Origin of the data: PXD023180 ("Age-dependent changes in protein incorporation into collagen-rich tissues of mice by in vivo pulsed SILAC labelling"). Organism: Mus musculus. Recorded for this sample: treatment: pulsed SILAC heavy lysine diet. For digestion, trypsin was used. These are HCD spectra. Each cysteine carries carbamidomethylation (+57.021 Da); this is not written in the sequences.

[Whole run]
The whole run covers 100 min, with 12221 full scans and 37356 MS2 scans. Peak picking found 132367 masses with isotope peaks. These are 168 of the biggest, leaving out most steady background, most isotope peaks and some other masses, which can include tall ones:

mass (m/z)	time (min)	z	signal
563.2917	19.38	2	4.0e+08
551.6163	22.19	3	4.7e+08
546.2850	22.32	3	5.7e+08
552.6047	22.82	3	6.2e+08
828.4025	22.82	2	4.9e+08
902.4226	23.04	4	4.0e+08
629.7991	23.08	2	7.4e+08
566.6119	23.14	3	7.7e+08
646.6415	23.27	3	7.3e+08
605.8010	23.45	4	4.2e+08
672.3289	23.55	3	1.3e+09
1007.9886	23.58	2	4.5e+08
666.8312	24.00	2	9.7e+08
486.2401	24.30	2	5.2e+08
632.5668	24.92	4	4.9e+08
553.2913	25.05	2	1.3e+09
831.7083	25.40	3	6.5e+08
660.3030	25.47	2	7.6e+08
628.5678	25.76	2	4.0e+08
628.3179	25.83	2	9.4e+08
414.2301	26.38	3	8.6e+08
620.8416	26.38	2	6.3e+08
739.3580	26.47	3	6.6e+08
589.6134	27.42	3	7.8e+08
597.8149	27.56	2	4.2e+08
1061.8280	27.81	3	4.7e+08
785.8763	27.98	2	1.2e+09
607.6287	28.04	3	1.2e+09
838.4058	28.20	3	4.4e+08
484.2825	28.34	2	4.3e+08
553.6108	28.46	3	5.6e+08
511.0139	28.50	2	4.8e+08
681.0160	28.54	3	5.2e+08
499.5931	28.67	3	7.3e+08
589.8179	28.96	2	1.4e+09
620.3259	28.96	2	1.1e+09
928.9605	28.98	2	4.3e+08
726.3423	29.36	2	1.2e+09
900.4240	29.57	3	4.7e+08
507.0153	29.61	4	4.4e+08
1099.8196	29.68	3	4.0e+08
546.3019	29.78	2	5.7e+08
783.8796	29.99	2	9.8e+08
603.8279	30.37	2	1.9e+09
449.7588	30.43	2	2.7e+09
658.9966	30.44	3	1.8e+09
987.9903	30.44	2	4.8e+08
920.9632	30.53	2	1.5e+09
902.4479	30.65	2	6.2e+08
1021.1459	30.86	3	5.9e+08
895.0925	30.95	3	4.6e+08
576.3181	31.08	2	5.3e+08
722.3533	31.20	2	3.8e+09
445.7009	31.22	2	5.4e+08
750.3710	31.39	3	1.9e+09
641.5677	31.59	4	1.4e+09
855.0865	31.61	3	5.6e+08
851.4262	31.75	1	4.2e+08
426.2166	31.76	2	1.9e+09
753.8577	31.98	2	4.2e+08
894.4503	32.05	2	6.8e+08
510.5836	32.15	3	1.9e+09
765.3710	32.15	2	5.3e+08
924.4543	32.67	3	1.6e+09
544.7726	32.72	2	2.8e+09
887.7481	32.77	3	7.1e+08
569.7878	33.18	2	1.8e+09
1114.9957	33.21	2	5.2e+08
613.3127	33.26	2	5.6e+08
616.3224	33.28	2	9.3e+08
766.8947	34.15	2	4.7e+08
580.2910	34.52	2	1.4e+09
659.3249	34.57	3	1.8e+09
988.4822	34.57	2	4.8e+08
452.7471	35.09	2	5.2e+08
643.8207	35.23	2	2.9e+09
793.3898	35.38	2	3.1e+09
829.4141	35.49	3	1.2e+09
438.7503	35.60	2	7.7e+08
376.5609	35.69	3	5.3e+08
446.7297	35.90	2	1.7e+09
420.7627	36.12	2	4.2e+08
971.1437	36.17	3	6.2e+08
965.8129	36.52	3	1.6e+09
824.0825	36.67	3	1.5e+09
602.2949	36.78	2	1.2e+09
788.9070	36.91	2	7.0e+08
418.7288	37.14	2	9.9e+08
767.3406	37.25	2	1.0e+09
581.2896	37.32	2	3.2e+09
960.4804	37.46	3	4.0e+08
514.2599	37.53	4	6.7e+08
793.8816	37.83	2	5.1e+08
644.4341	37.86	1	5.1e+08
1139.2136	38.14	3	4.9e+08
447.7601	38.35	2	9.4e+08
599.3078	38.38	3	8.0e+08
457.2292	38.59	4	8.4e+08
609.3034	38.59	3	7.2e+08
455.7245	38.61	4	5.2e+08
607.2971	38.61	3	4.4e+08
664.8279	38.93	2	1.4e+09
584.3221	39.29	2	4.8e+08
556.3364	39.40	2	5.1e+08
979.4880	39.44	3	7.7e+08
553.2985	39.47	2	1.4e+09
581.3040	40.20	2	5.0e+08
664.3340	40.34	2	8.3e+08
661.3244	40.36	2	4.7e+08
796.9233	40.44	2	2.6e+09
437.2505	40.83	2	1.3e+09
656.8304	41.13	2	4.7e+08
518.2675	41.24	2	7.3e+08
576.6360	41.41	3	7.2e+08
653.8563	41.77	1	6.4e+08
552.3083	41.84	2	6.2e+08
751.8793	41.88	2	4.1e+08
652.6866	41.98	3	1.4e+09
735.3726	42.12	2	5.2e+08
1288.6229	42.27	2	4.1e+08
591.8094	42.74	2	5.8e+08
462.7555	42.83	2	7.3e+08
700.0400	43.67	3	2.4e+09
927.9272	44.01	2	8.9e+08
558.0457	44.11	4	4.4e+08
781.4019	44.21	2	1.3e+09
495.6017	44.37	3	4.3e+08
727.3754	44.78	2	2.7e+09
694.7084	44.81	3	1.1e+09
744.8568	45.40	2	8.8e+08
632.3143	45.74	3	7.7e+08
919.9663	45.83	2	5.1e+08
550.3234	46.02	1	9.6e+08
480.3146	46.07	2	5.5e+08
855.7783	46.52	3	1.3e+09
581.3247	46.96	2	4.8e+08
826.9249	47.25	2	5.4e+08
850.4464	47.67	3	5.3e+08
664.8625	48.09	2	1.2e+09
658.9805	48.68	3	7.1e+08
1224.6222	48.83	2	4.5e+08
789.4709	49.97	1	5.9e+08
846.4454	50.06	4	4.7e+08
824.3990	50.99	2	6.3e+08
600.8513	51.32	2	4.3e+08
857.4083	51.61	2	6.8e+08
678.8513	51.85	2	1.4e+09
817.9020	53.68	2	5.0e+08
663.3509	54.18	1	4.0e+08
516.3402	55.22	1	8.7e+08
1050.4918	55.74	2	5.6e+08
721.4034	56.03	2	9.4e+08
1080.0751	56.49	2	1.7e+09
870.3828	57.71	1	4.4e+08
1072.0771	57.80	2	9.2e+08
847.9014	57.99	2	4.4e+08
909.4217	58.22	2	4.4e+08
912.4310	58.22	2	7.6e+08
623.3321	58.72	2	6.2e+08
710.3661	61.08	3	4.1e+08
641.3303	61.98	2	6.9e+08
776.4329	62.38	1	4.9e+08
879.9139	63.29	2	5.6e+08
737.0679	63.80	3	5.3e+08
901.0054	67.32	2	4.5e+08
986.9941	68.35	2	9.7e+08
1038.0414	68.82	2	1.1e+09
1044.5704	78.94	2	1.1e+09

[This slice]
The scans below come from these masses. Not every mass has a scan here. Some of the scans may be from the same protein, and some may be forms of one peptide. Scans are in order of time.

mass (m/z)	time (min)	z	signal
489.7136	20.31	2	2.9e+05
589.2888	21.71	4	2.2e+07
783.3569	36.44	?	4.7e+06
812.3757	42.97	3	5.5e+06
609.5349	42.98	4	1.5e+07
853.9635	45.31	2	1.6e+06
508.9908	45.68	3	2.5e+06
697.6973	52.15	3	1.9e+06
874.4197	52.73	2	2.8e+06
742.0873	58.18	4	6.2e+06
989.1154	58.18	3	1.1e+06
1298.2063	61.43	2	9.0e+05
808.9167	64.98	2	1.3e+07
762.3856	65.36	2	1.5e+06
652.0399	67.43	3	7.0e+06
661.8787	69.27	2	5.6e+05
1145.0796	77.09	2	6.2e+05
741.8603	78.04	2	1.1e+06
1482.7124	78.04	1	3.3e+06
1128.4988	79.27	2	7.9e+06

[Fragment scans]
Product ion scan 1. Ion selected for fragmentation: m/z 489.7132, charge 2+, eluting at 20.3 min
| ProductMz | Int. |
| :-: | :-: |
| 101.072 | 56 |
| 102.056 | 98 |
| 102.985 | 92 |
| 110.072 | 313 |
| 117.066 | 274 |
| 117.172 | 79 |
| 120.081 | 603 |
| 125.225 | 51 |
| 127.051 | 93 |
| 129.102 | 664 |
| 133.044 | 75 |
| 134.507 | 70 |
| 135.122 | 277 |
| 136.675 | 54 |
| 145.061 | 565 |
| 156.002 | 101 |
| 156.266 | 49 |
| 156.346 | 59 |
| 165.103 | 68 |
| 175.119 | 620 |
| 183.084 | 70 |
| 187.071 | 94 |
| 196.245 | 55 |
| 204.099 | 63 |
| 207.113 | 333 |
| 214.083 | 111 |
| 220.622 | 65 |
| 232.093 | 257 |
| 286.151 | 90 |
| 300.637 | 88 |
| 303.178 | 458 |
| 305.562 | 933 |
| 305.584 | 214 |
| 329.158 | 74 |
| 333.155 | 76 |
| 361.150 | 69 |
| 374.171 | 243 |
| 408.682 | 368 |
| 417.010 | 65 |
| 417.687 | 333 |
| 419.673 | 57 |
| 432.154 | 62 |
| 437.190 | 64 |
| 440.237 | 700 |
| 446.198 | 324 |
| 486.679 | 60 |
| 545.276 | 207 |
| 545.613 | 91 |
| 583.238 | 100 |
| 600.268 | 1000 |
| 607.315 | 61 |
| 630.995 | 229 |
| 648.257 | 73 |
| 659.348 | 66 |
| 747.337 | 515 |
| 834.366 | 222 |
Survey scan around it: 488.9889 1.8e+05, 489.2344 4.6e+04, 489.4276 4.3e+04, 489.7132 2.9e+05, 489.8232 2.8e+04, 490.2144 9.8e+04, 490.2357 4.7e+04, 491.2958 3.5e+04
Candidates:
1. SGSFCHQR | 99%
Fragment annotation:
immonium Q: 101.072
immonium H: 110.072
a2: 117.066
immonium F: 120.081
b2-H2O: 127.051
immonium C(cam): 133.044
b2: 145.061
y1: 175.119
a3: 204.099
b3-H2O: 214.083
b3: 232.093
y2-NH3: 286.151
y4++: 300.637
y2: 303.178
b4-H2O: 361.150
y5++: 374.171
y6-H2O++: 408.682
y6++: 417.687
y7-H2O++: 437.190
y3: 440.237
y7++: 446.198
y4-NH3: 583.238
y4: 600.268
y5: 747.337
y6: 834.366

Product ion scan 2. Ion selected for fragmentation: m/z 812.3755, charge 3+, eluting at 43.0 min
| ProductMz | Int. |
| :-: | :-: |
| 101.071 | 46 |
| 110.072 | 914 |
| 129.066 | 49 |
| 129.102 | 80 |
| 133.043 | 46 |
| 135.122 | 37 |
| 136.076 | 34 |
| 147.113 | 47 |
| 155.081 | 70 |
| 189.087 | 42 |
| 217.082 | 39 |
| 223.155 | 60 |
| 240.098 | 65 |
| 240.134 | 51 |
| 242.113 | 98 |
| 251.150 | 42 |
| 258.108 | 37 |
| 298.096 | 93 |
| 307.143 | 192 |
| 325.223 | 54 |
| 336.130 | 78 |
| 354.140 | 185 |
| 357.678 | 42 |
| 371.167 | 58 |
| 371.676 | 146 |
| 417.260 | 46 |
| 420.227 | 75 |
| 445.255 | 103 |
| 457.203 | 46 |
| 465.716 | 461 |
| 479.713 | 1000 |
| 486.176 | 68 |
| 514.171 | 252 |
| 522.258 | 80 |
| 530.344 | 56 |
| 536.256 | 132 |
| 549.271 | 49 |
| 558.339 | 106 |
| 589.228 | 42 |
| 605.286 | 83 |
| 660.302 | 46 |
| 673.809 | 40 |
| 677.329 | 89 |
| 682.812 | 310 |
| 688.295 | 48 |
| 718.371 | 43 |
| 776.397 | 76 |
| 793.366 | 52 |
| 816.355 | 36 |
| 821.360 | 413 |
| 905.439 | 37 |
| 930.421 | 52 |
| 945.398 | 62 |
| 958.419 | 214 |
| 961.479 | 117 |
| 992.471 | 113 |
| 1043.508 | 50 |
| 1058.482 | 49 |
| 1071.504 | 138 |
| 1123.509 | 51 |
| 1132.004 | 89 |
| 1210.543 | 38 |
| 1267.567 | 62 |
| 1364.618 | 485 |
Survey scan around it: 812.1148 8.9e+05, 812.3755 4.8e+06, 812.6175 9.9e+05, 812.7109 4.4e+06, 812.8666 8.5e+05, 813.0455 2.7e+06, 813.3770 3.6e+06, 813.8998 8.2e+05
Candidates:
1. SEHCPPLHIPGSMSEVQELCK | 99%
Fragment annotation:
immonium Q: 101.071
immonium H: 110.072
y1-H2O: 129.102
immonium C(cam): 133.043
y1: 147.113
int. PG: 155.081
a2: 189.087
b2: 217.082
int. LH-CO: 223.155
int. QE-H2O: 240.098
int. PGS: 242.113
int. LH: 251.150
int. QE: 258.108
int. HC: 298.096
y2: 307.143
b3-H2O: 336.130
b3: 354.140
y3: 420.227
int. PPLH: 445.255
b8++: 479.713
a4: 486.176
b4: 514.171
b9++: 536.256
y4: 549.271
int. PPLHI: 558.339
int. PGSMSE: 589.228
y5-NH3: 660.302
y12-H2O++: 673.809
y5: 677.329
y12++: 682.812
y6: 776.397
a7: 793.366
b7: 821.360
y7: 905.439
a8: 930.421
b8: 958.419
y17++: 961.479
y8: 992.471
a9: 1043.508
b9: 1071.504
y9: 1123.509
y10: 1210.543
y11: 1267.567
y12: 1364.618

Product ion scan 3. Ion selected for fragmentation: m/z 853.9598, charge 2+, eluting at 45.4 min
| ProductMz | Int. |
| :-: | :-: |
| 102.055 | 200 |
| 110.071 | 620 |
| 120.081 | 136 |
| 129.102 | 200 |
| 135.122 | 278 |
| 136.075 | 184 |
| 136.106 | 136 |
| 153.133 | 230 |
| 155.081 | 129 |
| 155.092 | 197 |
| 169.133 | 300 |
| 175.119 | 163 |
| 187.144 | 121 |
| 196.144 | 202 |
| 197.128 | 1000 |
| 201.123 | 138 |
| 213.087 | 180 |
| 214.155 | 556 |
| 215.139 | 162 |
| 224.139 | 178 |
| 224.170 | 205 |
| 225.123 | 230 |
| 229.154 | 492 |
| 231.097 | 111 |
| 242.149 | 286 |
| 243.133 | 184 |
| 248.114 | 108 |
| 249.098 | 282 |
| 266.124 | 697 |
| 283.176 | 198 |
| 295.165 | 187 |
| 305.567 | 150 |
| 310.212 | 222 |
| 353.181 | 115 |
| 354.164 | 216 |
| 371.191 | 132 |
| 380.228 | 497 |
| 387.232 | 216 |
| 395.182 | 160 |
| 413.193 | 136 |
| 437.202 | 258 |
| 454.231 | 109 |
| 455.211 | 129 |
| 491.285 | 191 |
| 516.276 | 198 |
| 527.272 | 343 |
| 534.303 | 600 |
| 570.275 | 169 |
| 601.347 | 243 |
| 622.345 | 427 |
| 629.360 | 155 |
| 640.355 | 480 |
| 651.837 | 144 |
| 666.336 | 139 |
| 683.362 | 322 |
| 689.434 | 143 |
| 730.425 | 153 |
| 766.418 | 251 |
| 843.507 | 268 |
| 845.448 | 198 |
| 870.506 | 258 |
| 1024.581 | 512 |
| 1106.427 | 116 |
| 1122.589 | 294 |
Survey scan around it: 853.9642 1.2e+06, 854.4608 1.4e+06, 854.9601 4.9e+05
Candidates:
1. QLETIDQLHLEYAK(+6) | 99%
Fragment annotation:
immonium E: 102.055
immonium H: 110.071
y1-H2O: 135.122
immonium Y: 136.075
y1-NH3: 136.106
y1: 153.133
a2: 214.155
b2-H2O: 224.139
y2: 224.170
b2-NH3: 225.123
b2: 242.149
b3-H2O: 353.181
b3-NH3: 354.164
b3: 371.191
y3: 387.232
b4-H2O: 454.231
b4-NH3: 455.211
y4: 516.276
y5: 629.360
b11-H2O++: 651.837
y6: 766.418
prec-NH3++: 845.448
y9: 1122.589

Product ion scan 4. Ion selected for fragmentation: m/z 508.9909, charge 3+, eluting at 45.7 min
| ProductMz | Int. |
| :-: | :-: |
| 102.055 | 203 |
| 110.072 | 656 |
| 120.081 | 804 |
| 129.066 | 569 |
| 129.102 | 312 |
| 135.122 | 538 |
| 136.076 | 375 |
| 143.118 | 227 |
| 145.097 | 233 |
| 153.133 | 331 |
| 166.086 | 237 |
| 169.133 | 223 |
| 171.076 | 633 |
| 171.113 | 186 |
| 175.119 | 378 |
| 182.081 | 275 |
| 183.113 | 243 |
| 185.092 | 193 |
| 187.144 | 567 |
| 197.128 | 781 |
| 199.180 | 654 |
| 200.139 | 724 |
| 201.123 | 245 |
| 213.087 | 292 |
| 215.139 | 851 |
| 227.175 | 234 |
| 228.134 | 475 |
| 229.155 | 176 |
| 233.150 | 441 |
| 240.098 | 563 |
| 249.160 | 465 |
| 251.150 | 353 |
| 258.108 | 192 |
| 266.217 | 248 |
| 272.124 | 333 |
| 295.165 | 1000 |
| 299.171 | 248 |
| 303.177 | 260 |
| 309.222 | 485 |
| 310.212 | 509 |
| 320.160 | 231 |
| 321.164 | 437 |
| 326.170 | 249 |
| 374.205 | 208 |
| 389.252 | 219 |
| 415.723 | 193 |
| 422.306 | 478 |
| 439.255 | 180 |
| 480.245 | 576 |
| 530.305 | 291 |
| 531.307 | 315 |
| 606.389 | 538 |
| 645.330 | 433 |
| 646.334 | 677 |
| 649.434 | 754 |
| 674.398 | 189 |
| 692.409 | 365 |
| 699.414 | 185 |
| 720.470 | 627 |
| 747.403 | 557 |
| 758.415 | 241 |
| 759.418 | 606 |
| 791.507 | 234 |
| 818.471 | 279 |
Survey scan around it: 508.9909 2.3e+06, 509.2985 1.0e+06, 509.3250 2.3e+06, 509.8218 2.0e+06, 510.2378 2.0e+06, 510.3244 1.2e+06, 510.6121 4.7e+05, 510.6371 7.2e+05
Candidates:
1. LLIHQSLAGGIIGVK(+6) | 99%
Fragment annotation:
immonium H: 110.072
y1-H2O: 135.122
y1: 153.133
a2: 199.180
b2: 227.175
y3: 309.222
y4: 422.306
y7: 649.434
b6-H2O: 674.398
b6: 692.409
y8: 720.470

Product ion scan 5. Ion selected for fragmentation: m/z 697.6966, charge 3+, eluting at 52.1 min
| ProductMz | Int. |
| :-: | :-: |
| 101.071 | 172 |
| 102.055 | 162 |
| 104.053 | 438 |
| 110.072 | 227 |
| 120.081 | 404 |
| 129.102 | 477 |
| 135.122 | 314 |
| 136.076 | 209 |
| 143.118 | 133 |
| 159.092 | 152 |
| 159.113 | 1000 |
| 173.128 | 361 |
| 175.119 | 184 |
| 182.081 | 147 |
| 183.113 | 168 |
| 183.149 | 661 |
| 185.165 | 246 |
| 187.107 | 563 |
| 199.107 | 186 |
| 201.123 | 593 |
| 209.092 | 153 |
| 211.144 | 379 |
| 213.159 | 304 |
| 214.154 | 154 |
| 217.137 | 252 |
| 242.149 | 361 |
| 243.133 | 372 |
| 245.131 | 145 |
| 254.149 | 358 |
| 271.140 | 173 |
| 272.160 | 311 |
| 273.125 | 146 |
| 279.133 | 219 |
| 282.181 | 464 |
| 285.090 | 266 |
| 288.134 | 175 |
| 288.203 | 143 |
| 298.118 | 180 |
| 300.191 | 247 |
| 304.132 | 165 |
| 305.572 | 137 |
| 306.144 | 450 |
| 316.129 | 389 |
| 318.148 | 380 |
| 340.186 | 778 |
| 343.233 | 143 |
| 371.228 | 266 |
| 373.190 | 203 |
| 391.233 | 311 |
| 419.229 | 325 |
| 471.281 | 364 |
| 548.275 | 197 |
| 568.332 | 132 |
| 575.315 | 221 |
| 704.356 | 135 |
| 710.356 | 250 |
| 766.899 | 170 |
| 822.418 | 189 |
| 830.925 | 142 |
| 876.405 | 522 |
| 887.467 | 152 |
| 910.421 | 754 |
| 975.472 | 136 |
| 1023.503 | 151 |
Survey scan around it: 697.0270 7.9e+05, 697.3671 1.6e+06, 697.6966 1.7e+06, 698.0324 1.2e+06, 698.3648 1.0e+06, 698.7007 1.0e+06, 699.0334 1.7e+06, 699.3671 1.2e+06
Candidates:
1. SVMLQIAATELEKEESR(cit)R | 35%
2. something else | 65%
Fragment annotation:
immonium Q: 101.071
immonium E: 102.055
immonium M: 104.053
a2: 159.113
y1: 175.119
b2: 187.107
b3: 318.148
int. LEK: 371.228
int. MLQ: 373.190
y4: 548.275
y12++: 710.356
y13++: 766.899
y14-NH3++: 822.418
y14++: 830.925
y15++: 887.467

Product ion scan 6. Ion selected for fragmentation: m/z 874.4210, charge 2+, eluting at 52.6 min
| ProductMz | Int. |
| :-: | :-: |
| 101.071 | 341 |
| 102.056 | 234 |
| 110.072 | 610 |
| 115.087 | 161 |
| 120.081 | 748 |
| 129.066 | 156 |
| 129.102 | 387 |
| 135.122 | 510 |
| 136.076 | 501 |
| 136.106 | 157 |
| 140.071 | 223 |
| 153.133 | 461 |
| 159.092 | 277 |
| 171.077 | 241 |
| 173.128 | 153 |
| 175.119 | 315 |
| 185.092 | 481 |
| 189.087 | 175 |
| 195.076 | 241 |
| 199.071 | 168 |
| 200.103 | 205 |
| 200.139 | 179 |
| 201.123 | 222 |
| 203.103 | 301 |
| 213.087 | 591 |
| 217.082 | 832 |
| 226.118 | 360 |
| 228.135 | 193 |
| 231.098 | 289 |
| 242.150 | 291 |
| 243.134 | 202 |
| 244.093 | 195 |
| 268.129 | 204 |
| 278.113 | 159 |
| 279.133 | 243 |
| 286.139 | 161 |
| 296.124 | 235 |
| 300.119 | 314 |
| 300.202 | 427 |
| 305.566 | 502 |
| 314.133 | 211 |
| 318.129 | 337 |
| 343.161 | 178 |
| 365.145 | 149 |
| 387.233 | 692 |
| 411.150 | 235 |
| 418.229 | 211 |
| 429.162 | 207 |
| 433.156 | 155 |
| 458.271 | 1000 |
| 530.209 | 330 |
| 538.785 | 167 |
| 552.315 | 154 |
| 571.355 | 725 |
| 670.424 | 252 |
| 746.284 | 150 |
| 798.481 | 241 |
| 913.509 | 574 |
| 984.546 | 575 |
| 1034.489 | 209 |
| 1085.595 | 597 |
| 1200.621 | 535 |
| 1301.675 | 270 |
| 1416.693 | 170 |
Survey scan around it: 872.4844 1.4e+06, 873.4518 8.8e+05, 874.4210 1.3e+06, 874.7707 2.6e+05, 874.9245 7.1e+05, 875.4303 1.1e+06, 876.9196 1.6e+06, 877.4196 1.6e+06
Candidates:
1. ETTDTDTADQVIASFK(+6) | 99%
Fragment annotation:
immonium Q: 101.071
a1: 102.056
immonium F: 120.081
y1-H2O: 135.122
y1-NH3: 136.106
y1: 153.133
int. TD-CO: 189.087
int. TD-H2O: 199.071
int. QV-CO: 200.139
a2: 203.103
b2-H2O: 213.087
int. TD: 217.082
int. QV: 228.135
b2: 231.098
int. DQ: 244.093
int. TTD-H2O: 300.119
y2: 300.202
b3-H2O: 314.133
int. TTD: 318.129
int. DQV: 343.161
y3: 387.233
b4-H2O: 429.162
int. TDTD: 433.156
y4: 458.271
b5-H2O: 530.209
y5: 571.355
y6: 670.424
b7-H2O: 746.284
y7: 798.481
y8: 913.509
y9: 984.546
y10: 1085.595
y11: 1200.621
y12: 1301.675
y13: 1416.693

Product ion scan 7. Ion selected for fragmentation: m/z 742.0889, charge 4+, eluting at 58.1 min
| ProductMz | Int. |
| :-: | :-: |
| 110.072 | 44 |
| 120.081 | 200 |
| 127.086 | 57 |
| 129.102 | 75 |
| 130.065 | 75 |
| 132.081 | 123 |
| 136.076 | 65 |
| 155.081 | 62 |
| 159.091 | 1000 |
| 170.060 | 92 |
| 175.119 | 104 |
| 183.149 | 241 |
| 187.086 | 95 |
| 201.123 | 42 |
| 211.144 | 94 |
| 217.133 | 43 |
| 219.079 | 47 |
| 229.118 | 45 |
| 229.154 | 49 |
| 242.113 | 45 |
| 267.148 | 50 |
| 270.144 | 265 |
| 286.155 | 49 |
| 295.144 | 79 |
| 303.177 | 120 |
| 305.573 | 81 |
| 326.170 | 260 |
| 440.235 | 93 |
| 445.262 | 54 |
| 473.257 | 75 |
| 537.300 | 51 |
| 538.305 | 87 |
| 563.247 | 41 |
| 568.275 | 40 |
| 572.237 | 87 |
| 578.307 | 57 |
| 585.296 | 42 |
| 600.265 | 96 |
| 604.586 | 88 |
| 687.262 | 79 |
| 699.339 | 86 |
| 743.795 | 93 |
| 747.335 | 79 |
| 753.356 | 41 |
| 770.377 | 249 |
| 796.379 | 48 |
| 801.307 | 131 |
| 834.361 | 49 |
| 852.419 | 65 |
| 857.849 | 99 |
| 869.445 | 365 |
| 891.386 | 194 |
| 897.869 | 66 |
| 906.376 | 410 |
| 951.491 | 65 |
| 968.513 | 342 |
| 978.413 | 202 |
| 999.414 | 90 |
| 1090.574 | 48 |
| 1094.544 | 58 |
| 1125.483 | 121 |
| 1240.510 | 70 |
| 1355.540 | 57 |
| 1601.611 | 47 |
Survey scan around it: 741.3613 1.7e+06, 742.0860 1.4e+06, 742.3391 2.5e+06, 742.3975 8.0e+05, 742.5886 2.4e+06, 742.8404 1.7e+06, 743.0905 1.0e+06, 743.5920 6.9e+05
Relative to scan 1, this peptide measures about 1986.91 Da heavier. Recurring here: scan 1's y1, y2, y3, y4, y5 and y6.
Candidates:
1. KDNNLGGAVVWPLDMDDFSGSFCHQR | 99%
Fragment annotation:
immonium H: 110.072
immonium F: 120.081
immonium W: 159.091
y1: 175.119
int. PL-CO: 183.149
int. LD-CO: 201.123
int. PL: 211.144
int. LD: 229.118
int. VW: 286.155
y2: 303.177
int. PLD: 326.170
y3: 440.235
y9++: 563.247
b5-NH3: 568.275
y14+++: 572.237
b5: 585.296
y4: 600.265
y15+++: 604.586
int. PLDMDD: 687.262
b7: 699.339
y12++: 743.795
y5: 747.335
b8-NH3: 753.356
b8: 770.377
y13++: 801.307
y6: 834.361
b9-NH3: 852.419
y14++: 857.849
b9: 869.445
y7: 891.386
y15-NH3++: 897.869
y15++: 906.376
b10-NH3: 951.491
b10: 968.513
y8: 978.413
y16++: 999.414
y9: 1125.483
y10: 1240.510
y11: 1355.540
y13: 1601.611

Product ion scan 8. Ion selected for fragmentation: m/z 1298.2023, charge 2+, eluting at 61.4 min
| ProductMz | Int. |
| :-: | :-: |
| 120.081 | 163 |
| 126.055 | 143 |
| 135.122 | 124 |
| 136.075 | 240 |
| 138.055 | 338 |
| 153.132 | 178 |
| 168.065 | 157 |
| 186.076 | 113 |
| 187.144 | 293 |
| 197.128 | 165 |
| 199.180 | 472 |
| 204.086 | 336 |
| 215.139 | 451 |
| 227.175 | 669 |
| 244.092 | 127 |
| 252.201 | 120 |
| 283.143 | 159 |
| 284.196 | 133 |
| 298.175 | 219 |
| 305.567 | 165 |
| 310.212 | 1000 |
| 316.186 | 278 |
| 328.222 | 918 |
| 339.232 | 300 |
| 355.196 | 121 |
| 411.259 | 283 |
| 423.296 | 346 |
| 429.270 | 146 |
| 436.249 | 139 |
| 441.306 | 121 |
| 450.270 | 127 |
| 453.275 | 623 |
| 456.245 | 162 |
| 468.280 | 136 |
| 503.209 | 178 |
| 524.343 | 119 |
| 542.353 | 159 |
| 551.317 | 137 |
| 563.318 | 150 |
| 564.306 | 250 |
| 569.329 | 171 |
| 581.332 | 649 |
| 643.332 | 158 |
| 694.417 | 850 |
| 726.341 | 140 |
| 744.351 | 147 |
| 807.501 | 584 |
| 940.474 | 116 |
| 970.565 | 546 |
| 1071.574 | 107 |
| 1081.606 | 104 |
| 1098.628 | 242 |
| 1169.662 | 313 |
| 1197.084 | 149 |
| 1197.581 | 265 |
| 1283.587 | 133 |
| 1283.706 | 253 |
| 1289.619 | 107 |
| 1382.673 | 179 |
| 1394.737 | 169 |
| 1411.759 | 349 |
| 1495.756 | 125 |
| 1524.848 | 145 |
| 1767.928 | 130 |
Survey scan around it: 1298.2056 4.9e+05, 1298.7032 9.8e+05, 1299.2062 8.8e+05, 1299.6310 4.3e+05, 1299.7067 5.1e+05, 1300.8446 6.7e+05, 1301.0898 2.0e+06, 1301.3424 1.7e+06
Candidates:
1. IITITGTQDQIQNAQYLLQNSVK(+6) | 99%
Fragment annotation:
y1-H2O: 135.122
immonium Y: 136.075
y1: 153.132
int. IT-CO: 187.144
int. IT-H2O: 197.128
a2: 199.180
int. IT: 215.139
b2: 227.175
int. QD: 244.092
y2: 252.201
int. TIT-H2O: 298.175
b3-H2O: 310.212
int. TIT: 316.186
b3: 328.222
y3: 339.232
b4-H2O: 423.296
int. ITIT: 429.270
y4-NH3: 436.249
b4: 441.306
y4: 453.275
b5-H2O: 524.343
b5: 542.353
y5-H2O: 563.318
y5-NH3: 564.306
y5: 581.332
y6: 694.417
y7: 807.501
y8: 970.565
b10: 1071.574
y9-NH3: 1081.606
y9: 1098.628
y10: 1169.662
y11: 1283.706
y12-NH3: 1394.737
y12: 1411.759
y13: 1524.848
y15: 1767.928

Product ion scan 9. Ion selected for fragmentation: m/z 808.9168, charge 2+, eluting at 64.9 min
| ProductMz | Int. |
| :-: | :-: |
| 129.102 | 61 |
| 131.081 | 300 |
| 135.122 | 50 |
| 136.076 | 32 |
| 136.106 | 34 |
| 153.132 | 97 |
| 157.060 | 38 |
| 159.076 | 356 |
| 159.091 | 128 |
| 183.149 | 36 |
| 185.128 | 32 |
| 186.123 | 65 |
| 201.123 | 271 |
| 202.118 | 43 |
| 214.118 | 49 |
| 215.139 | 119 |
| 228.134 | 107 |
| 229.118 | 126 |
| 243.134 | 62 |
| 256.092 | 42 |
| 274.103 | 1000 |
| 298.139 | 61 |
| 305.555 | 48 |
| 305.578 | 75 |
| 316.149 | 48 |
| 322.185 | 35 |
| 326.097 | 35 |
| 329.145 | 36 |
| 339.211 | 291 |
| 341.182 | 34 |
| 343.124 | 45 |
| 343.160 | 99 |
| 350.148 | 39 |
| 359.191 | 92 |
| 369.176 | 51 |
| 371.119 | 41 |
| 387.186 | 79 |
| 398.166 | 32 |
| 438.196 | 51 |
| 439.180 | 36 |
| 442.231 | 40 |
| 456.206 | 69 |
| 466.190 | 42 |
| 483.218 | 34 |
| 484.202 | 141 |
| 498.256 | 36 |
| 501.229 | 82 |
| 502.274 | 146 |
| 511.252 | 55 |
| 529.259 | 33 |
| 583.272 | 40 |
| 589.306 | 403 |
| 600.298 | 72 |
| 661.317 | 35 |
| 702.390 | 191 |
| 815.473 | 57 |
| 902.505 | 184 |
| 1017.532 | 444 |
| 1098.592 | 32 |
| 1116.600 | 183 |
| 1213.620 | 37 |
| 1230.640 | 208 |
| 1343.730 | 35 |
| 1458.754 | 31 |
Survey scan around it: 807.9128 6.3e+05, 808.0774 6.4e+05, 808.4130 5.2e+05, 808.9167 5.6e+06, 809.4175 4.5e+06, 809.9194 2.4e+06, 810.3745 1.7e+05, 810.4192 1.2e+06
Candidates:
1. SADLNVDSIISYWK(+6) | 99%
Fragment annotation:
a2: 131.081
y1-H2O: 135.122
immonium Y: 136.076
y1-NH3: 136.106
y1: 153.132
b2: 159.076
immonium W: 159.091
int. NV-CO: 186.123
int. SI: 201.123
int. NV: 214.118
int. LN: 228.134
int. DL: 229.118
b3-H2O: 256.092
b3: 274.103
int. DSI-H2O: 298.139
int. DSI: 316.149
y2-NH3: 322.185
int. NVD: 329.145
y2: 339.211
int. DLN: 343.160
int. YW: 350.148
a4: 359.191
b4-H2O: 369.176
b4: 387.186
int. DLNV: 442.231
b5-H2O: 483.218
b5-NH3: 484.202
b5: 501.229
y3: 502.274
b6-NH3: 583.272
y4: 589.306
b6: 600.298
y5: 702.390
y6: 815.473
y7: 902.505
y8: 1017.532
y9-H2O: 1098.592
y9: 1116.600
y10-NH3: 1213.620
y10: 1230.640
y11: 1343.730
y12: 1458.754

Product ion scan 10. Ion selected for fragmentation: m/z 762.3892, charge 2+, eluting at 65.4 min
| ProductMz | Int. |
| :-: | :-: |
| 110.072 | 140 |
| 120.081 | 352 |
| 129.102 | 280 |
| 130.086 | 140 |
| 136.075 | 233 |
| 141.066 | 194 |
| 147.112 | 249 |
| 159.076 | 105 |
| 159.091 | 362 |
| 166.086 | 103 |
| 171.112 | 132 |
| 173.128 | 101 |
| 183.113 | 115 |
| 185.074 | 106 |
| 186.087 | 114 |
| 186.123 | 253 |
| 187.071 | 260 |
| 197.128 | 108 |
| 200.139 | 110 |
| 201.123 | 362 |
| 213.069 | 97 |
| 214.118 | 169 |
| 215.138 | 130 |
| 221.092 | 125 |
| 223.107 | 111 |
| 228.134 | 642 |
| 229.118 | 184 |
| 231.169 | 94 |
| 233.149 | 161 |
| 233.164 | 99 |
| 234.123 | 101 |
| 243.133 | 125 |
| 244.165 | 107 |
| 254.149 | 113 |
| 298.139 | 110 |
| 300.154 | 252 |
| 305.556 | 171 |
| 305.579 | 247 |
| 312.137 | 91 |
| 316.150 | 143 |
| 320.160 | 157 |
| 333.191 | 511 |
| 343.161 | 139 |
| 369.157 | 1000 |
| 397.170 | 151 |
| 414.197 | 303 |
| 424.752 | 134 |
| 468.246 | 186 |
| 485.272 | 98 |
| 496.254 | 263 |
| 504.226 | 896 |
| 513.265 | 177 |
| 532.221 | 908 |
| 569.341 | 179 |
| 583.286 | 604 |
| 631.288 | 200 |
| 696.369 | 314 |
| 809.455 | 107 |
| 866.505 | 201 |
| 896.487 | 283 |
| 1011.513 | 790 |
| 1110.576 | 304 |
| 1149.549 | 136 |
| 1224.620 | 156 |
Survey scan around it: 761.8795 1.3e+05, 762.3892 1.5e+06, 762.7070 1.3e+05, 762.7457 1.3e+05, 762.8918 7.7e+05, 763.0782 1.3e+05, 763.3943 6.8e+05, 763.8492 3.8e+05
Candidates:
1. ADLNVDSIISYWK | 99%
Fragment annotation:
y1-H2O: 129.102
y1-NH3: 130.086
immonium Y: 136.075
y1: 147.112
a2: 159.076
immonium W: 159.091
b2: 187.071
int. DSI-H2O: 298.139
b3: 300.154
int. DSI: 316.150
y2: 333.191
int. DLN: 343.161
b4-NH3: 397.170
b4: 414.197
a5: 485.272
y3: 496.254
b5: 513.265
y4: 583.286
y5: 696.369
y6: 809.455
y7: 896.487
y8: 1011.513
y9: 1110.576
y10: 1224.620

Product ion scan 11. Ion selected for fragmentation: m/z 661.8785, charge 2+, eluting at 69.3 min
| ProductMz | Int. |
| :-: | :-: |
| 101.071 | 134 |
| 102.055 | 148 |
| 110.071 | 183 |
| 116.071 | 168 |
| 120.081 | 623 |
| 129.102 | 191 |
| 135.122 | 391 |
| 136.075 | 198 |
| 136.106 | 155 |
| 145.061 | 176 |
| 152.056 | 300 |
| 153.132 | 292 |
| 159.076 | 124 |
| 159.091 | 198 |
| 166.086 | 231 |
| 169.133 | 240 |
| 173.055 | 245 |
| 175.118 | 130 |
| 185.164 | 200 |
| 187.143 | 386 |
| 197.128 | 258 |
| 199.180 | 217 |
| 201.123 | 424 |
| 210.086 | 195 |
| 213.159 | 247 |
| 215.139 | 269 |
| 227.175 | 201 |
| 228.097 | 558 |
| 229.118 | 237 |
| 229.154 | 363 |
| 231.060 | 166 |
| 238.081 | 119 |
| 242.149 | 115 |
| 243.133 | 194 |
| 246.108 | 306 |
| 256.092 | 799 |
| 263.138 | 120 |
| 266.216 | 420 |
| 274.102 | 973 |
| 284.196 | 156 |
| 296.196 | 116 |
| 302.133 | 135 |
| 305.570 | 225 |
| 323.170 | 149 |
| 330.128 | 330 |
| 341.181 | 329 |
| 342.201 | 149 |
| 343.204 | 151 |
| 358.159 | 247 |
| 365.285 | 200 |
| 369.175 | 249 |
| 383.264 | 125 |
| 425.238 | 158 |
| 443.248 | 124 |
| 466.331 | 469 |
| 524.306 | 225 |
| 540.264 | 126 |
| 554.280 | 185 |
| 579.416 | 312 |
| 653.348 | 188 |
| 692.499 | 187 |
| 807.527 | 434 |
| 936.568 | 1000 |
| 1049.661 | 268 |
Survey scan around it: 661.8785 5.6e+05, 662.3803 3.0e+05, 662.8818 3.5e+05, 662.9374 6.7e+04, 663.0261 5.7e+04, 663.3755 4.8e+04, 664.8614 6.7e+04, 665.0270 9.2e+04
Candidates:
1. DGTIEDIITVLK(+6) | 99%
Fragment annotation:
immonium E: 102.055
y1-H2O: 135.122
y1-NH3: 136.106
a2: 145.061
y1: 153.132
b2: 173.055
a3: 246.108
b3-H2O: 256.092
y2: 266.216
b3: 274.102
int. DII: 342.201
int. IED: 358.159
y3: 365.285
b4-H2O: 369.175
int. DIIT: 443.248
y4: 466.331
y5: 579.416
y6: 692.499
y7: 807.527
y8: 936.568
y9: 1049.661

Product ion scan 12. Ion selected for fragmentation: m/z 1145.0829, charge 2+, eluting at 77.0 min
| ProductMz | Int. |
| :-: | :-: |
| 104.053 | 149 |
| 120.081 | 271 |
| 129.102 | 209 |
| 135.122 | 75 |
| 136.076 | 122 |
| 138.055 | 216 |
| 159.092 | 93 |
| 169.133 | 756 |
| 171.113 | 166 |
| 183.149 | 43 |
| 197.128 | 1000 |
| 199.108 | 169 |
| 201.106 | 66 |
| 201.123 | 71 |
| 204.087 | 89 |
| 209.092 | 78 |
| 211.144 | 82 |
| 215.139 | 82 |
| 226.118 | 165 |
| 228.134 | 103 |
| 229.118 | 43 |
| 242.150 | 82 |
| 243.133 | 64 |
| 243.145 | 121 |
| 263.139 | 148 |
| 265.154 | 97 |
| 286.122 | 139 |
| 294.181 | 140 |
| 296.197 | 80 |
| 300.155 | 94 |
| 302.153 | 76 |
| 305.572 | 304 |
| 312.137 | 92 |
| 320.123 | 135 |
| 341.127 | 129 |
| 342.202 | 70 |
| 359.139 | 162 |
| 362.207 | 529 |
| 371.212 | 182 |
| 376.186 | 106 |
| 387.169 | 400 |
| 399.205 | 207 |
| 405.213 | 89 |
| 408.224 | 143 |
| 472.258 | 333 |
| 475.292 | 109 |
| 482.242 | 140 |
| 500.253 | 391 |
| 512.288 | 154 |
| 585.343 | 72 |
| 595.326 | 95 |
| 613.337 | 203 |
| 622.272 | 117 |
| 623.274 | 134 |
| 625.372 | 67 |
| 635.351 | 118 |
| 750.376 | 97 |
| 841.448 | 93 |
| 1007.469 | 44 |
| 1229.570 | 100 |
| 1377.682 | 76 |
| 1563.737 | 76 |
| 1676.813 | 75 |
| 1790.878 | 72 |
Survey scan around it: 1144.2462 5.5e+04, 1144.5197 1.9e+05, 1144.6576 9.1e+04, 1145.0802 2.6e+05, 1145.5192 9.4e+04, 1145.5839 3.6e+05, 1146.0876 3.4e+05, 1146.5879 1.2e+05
Candidates:
1. TPMGIILDALEQQEDNINKF | 90%
Fragment annotation:
immonium M: 104.053
immonium F: 120.081
a2: 171.113
b2: 199.108
int. PMG: 286.122
y2: 294.181
int. LDA: 300.155
a3: 302.153
b3-H2O: 312.137
int. ILD: 342.202
b4: 387.169
int. PMGI: 399.205
y3: 408.224
a5: 472.258
b5-H2O: 482.242
b5: 500.253
int. PMGII: 512.288
a6: 585.343
b6-H2O: 595.326
b6: 613.337
int. PMGIIL: 625.372
y5: 635.351
y6: 750.376
b8: 841.448
y13: 1563.737
y14: 1676.813

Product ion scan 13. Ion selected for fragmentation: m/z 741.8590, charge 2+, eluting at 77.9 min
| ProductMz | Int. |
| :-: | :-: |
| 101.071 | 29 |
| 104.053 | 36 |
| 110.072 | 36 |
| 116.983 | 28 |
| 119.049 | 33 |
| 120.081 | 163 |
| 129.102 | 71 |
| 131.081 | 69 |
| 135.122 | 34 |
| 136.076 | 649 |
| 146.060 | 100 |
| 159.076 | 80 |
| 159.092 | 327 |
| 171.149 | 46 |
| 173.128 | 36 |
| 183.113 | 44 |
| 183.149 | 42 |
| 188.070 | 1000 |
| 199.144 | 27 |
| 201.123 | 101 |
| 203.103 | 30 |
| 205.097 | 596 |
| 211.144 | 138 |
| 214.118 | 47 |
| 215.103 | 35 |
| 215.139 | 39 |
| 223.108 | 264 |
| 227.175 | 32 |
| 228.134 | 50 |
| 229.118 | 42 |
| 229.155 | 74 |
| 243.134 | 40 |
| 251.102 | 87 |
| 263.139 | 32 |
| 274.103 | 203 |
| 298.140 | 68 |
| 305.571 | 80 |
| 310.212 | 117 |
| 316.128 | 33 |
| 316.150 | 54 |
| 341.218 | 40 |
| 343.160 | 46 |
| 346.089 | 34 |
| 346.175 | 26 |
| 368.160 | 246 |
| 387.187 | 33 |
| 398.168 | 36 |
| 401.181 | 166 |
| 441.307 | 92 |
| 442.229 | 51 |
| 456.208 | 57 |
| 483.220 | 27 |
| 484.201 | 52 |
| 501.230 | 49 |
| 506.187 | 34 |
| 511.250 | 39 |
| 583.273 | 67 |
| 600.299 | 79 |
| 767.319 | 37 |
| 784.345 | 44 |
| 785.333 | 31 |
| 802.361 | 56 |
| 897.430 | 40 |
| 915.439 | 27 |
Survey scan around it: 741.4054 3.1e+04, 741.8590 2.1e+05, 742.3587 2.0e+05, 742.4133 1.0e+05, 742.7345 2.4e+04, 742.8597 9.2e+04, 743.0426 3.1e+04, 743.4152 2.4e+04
Relative to scan 9, the neutral mass is about 134.12 Da lighter. Shared peaks include that scan's b2, b3, b4, b5 and b6. Moved by the same mass: scan 9's y2 to 205.097 (y1 here), y3 to 368.160 (y2 here).
Candidates:
1. SADLNVDSIISYW | 99%
Fragment annotation:
a2: 131.081
immonium Y: 136.076
b2: 159.076
immonium W: 159.092
int. SI-CO: 173.128
int. SI-H2O: 183.113
int. SI: 201.123
y1: 205.097
int. NV: 214.118
int. VD: 215.103
int. SY-CO: 223.108
int. II: 227.175
int. LN: 228.134
int. DL: 229.118
int. SY: 251.102
b3: 274.103
int. DSI-H2O: 298.140
int. DSI: 316.150
int. DLN: 343.160
y2: 368.160
b4: 387.187
int. DLNV: 442.229
b5-H2O: 483.220
b5-NH3: 484.201
b5: 501.230
b6-NH3: 583.273
b6: 600.299
b8-H2O: 784.345
b8-NH3: 785.333
b8: 802.361
b9-H2O: 897.430
b9: 915.439

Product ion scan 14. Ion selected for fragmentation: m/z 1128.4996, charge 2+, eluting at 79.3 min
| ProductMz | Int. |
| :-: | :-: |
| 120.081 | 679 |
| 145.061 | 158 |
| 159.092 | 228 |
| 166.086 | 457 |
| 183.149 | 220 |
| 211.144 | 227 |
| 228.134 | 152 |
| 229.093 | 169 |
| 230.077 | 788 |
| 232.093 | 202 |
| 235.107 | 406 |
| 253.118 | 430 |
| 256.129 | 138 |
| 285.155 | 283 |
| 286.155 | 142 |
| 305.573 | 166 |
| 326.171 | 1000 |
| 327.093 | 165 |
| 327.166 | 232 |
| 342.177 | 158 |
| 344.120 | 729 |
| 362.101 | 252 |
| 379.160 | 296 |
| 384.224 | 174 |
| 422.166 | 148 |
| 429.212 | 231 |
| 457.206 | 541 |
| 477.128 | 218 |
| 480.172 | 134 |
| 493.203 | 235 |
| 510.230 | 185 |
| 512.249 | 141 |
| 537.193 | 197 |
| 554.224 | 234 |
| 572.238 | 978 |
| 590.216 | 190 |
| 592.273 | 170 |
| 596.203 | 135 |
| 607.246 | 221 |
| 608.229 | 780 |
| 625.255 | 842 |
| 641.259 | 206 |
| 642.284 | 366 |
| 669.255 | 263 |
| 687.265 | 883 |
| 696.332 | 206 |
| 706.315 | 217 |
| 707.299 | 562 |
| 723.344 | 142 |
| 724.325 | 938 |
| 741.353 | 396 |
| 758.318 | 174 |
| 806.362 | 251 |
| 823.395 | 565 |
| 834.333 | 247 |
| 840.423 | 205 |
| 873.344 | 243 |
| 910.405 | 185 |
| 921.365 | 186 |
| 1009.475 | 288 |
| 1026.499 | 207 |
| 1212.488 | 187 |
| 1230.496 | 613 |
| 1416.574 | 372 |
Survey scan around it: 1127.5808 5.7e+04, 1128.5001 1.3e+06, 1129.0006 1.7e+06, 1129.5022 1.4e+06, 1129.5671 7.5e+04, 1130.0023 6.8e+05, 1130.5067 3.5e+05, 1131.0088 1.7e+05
Candidates:
1. DNNLGGAVVWPLDMDDFSGSF | 90%
Fragment annotation:
immonium F: 120.081
int. SG: 145.061
immonium W: 159.092
y1: 166.086
int. PL-CO: 183.149
int. PL: 211.144
int. NL: 228.134
int. NN: 229.093
b2: 230.077
int. SGS: 232.093
y2-H2O: 235.107
y2: 253.118
int. NLG: 285.155
int. VW: 286.155
int. PLD: 326.171
b3-NH3: 327.093
int. NNL: 342.177
b3: 344.120
int. DMD: 362.101
y4-H2O: 379.160
a4: 429.212
b4: 457.206
int. DMDD: 477.128
int. WPLD: 512.249
b6-NH3: 554.224
int. PLDMD: 572.238
b7-NH3: 625.255
y6-H2O: 641.259
b7: 642.284
int. PLDMDD: 687.265
b8-H2O: 723.344
b8-NH3: 724.325
b8: 741.353
b9-NH3: 823.395
b9: 840.423
b10-NH3: 1009.475
b10: 1026.499
y11-H2O: 1212.488
y11: 1230.496
y12: 1416.574

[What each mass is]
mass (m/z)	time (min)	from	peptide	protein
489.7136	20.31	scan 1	SGSFCHQR	Chil3
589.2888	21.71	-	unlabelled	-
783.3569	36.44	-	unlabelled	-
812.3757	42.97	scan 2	SEHCPPLHIPGSMSEVQELCK	Tnni2
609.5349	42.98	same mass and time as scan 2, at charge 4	SEHCPPLHIPGSMSEVQELCK	Tnni2
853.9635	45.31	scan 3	QLETIDQLHLEYAK(+6)	Actn4
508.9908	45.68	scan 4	LLIHQSLAGGIIGVK(+6)	Hnrnpk
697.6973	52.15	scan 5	SVMLQIAATELEKEESR(cit)R (only a guess)	Tnni2, if the peptide is right
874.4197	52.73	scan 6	ETTDTDTADQVIASFK(+6)	Actn4
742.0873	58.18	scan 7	KDNNLGGAVVWPLDMDDFSGSFCHQR	Chil3
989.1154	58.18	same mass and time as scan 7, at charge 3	KDNNLGGAVVWPLDMDDFSGSFCHQR	Chil3
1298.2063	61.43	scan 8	IITITGTQDQIQNAQYLLQNSVK(+6)	Hnrnpk
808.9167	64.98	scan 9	SADLNVDSIISYWK(+6)	Chil3
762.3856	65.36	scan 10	ADLNVDSIISYWK	Chil3
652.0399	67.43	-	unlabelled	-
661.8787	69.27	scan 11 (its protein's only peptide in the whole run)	DGTIEDIITVLK(+6)	Fmnl3 (rests on one peptide)
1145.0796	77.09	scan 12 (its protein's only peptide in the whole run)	TPMGIILDALEQQEDNINKF	Arl6ip5 (rests on one peptide)
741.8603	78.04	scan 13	SADLNVDSIISYW	Chil3
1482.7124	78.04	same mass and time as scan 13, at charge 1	SADLNVDSIISYW	Chil3
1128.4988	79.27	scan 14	DNNLGGAVVWPLDMDDFSGSF	Chil3 (or a close relative)

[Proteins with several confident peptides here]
- Scans 1, 7, 9, 10, 13 and 14: 6 peptides of Chitinase-like protein 3 (Chil3, O35744). These scans cover residues 238-251 and 350-375 of its 398 residues. 1 of the peptides could also come from a close relative.
- Scans 3 and 6: 2 peptides of Alpha-actinin-4 (Actn4, P57780). These scans cover residues 523-536 and 839-854 of its 912 residues.
- Scans 4 and 8: 2 peptides of Heterogeneous nuclear ribonucleoprotein K (Hnrnpk, P61979). These scans cover residues 149-163 and 434-456 of its 463 residues.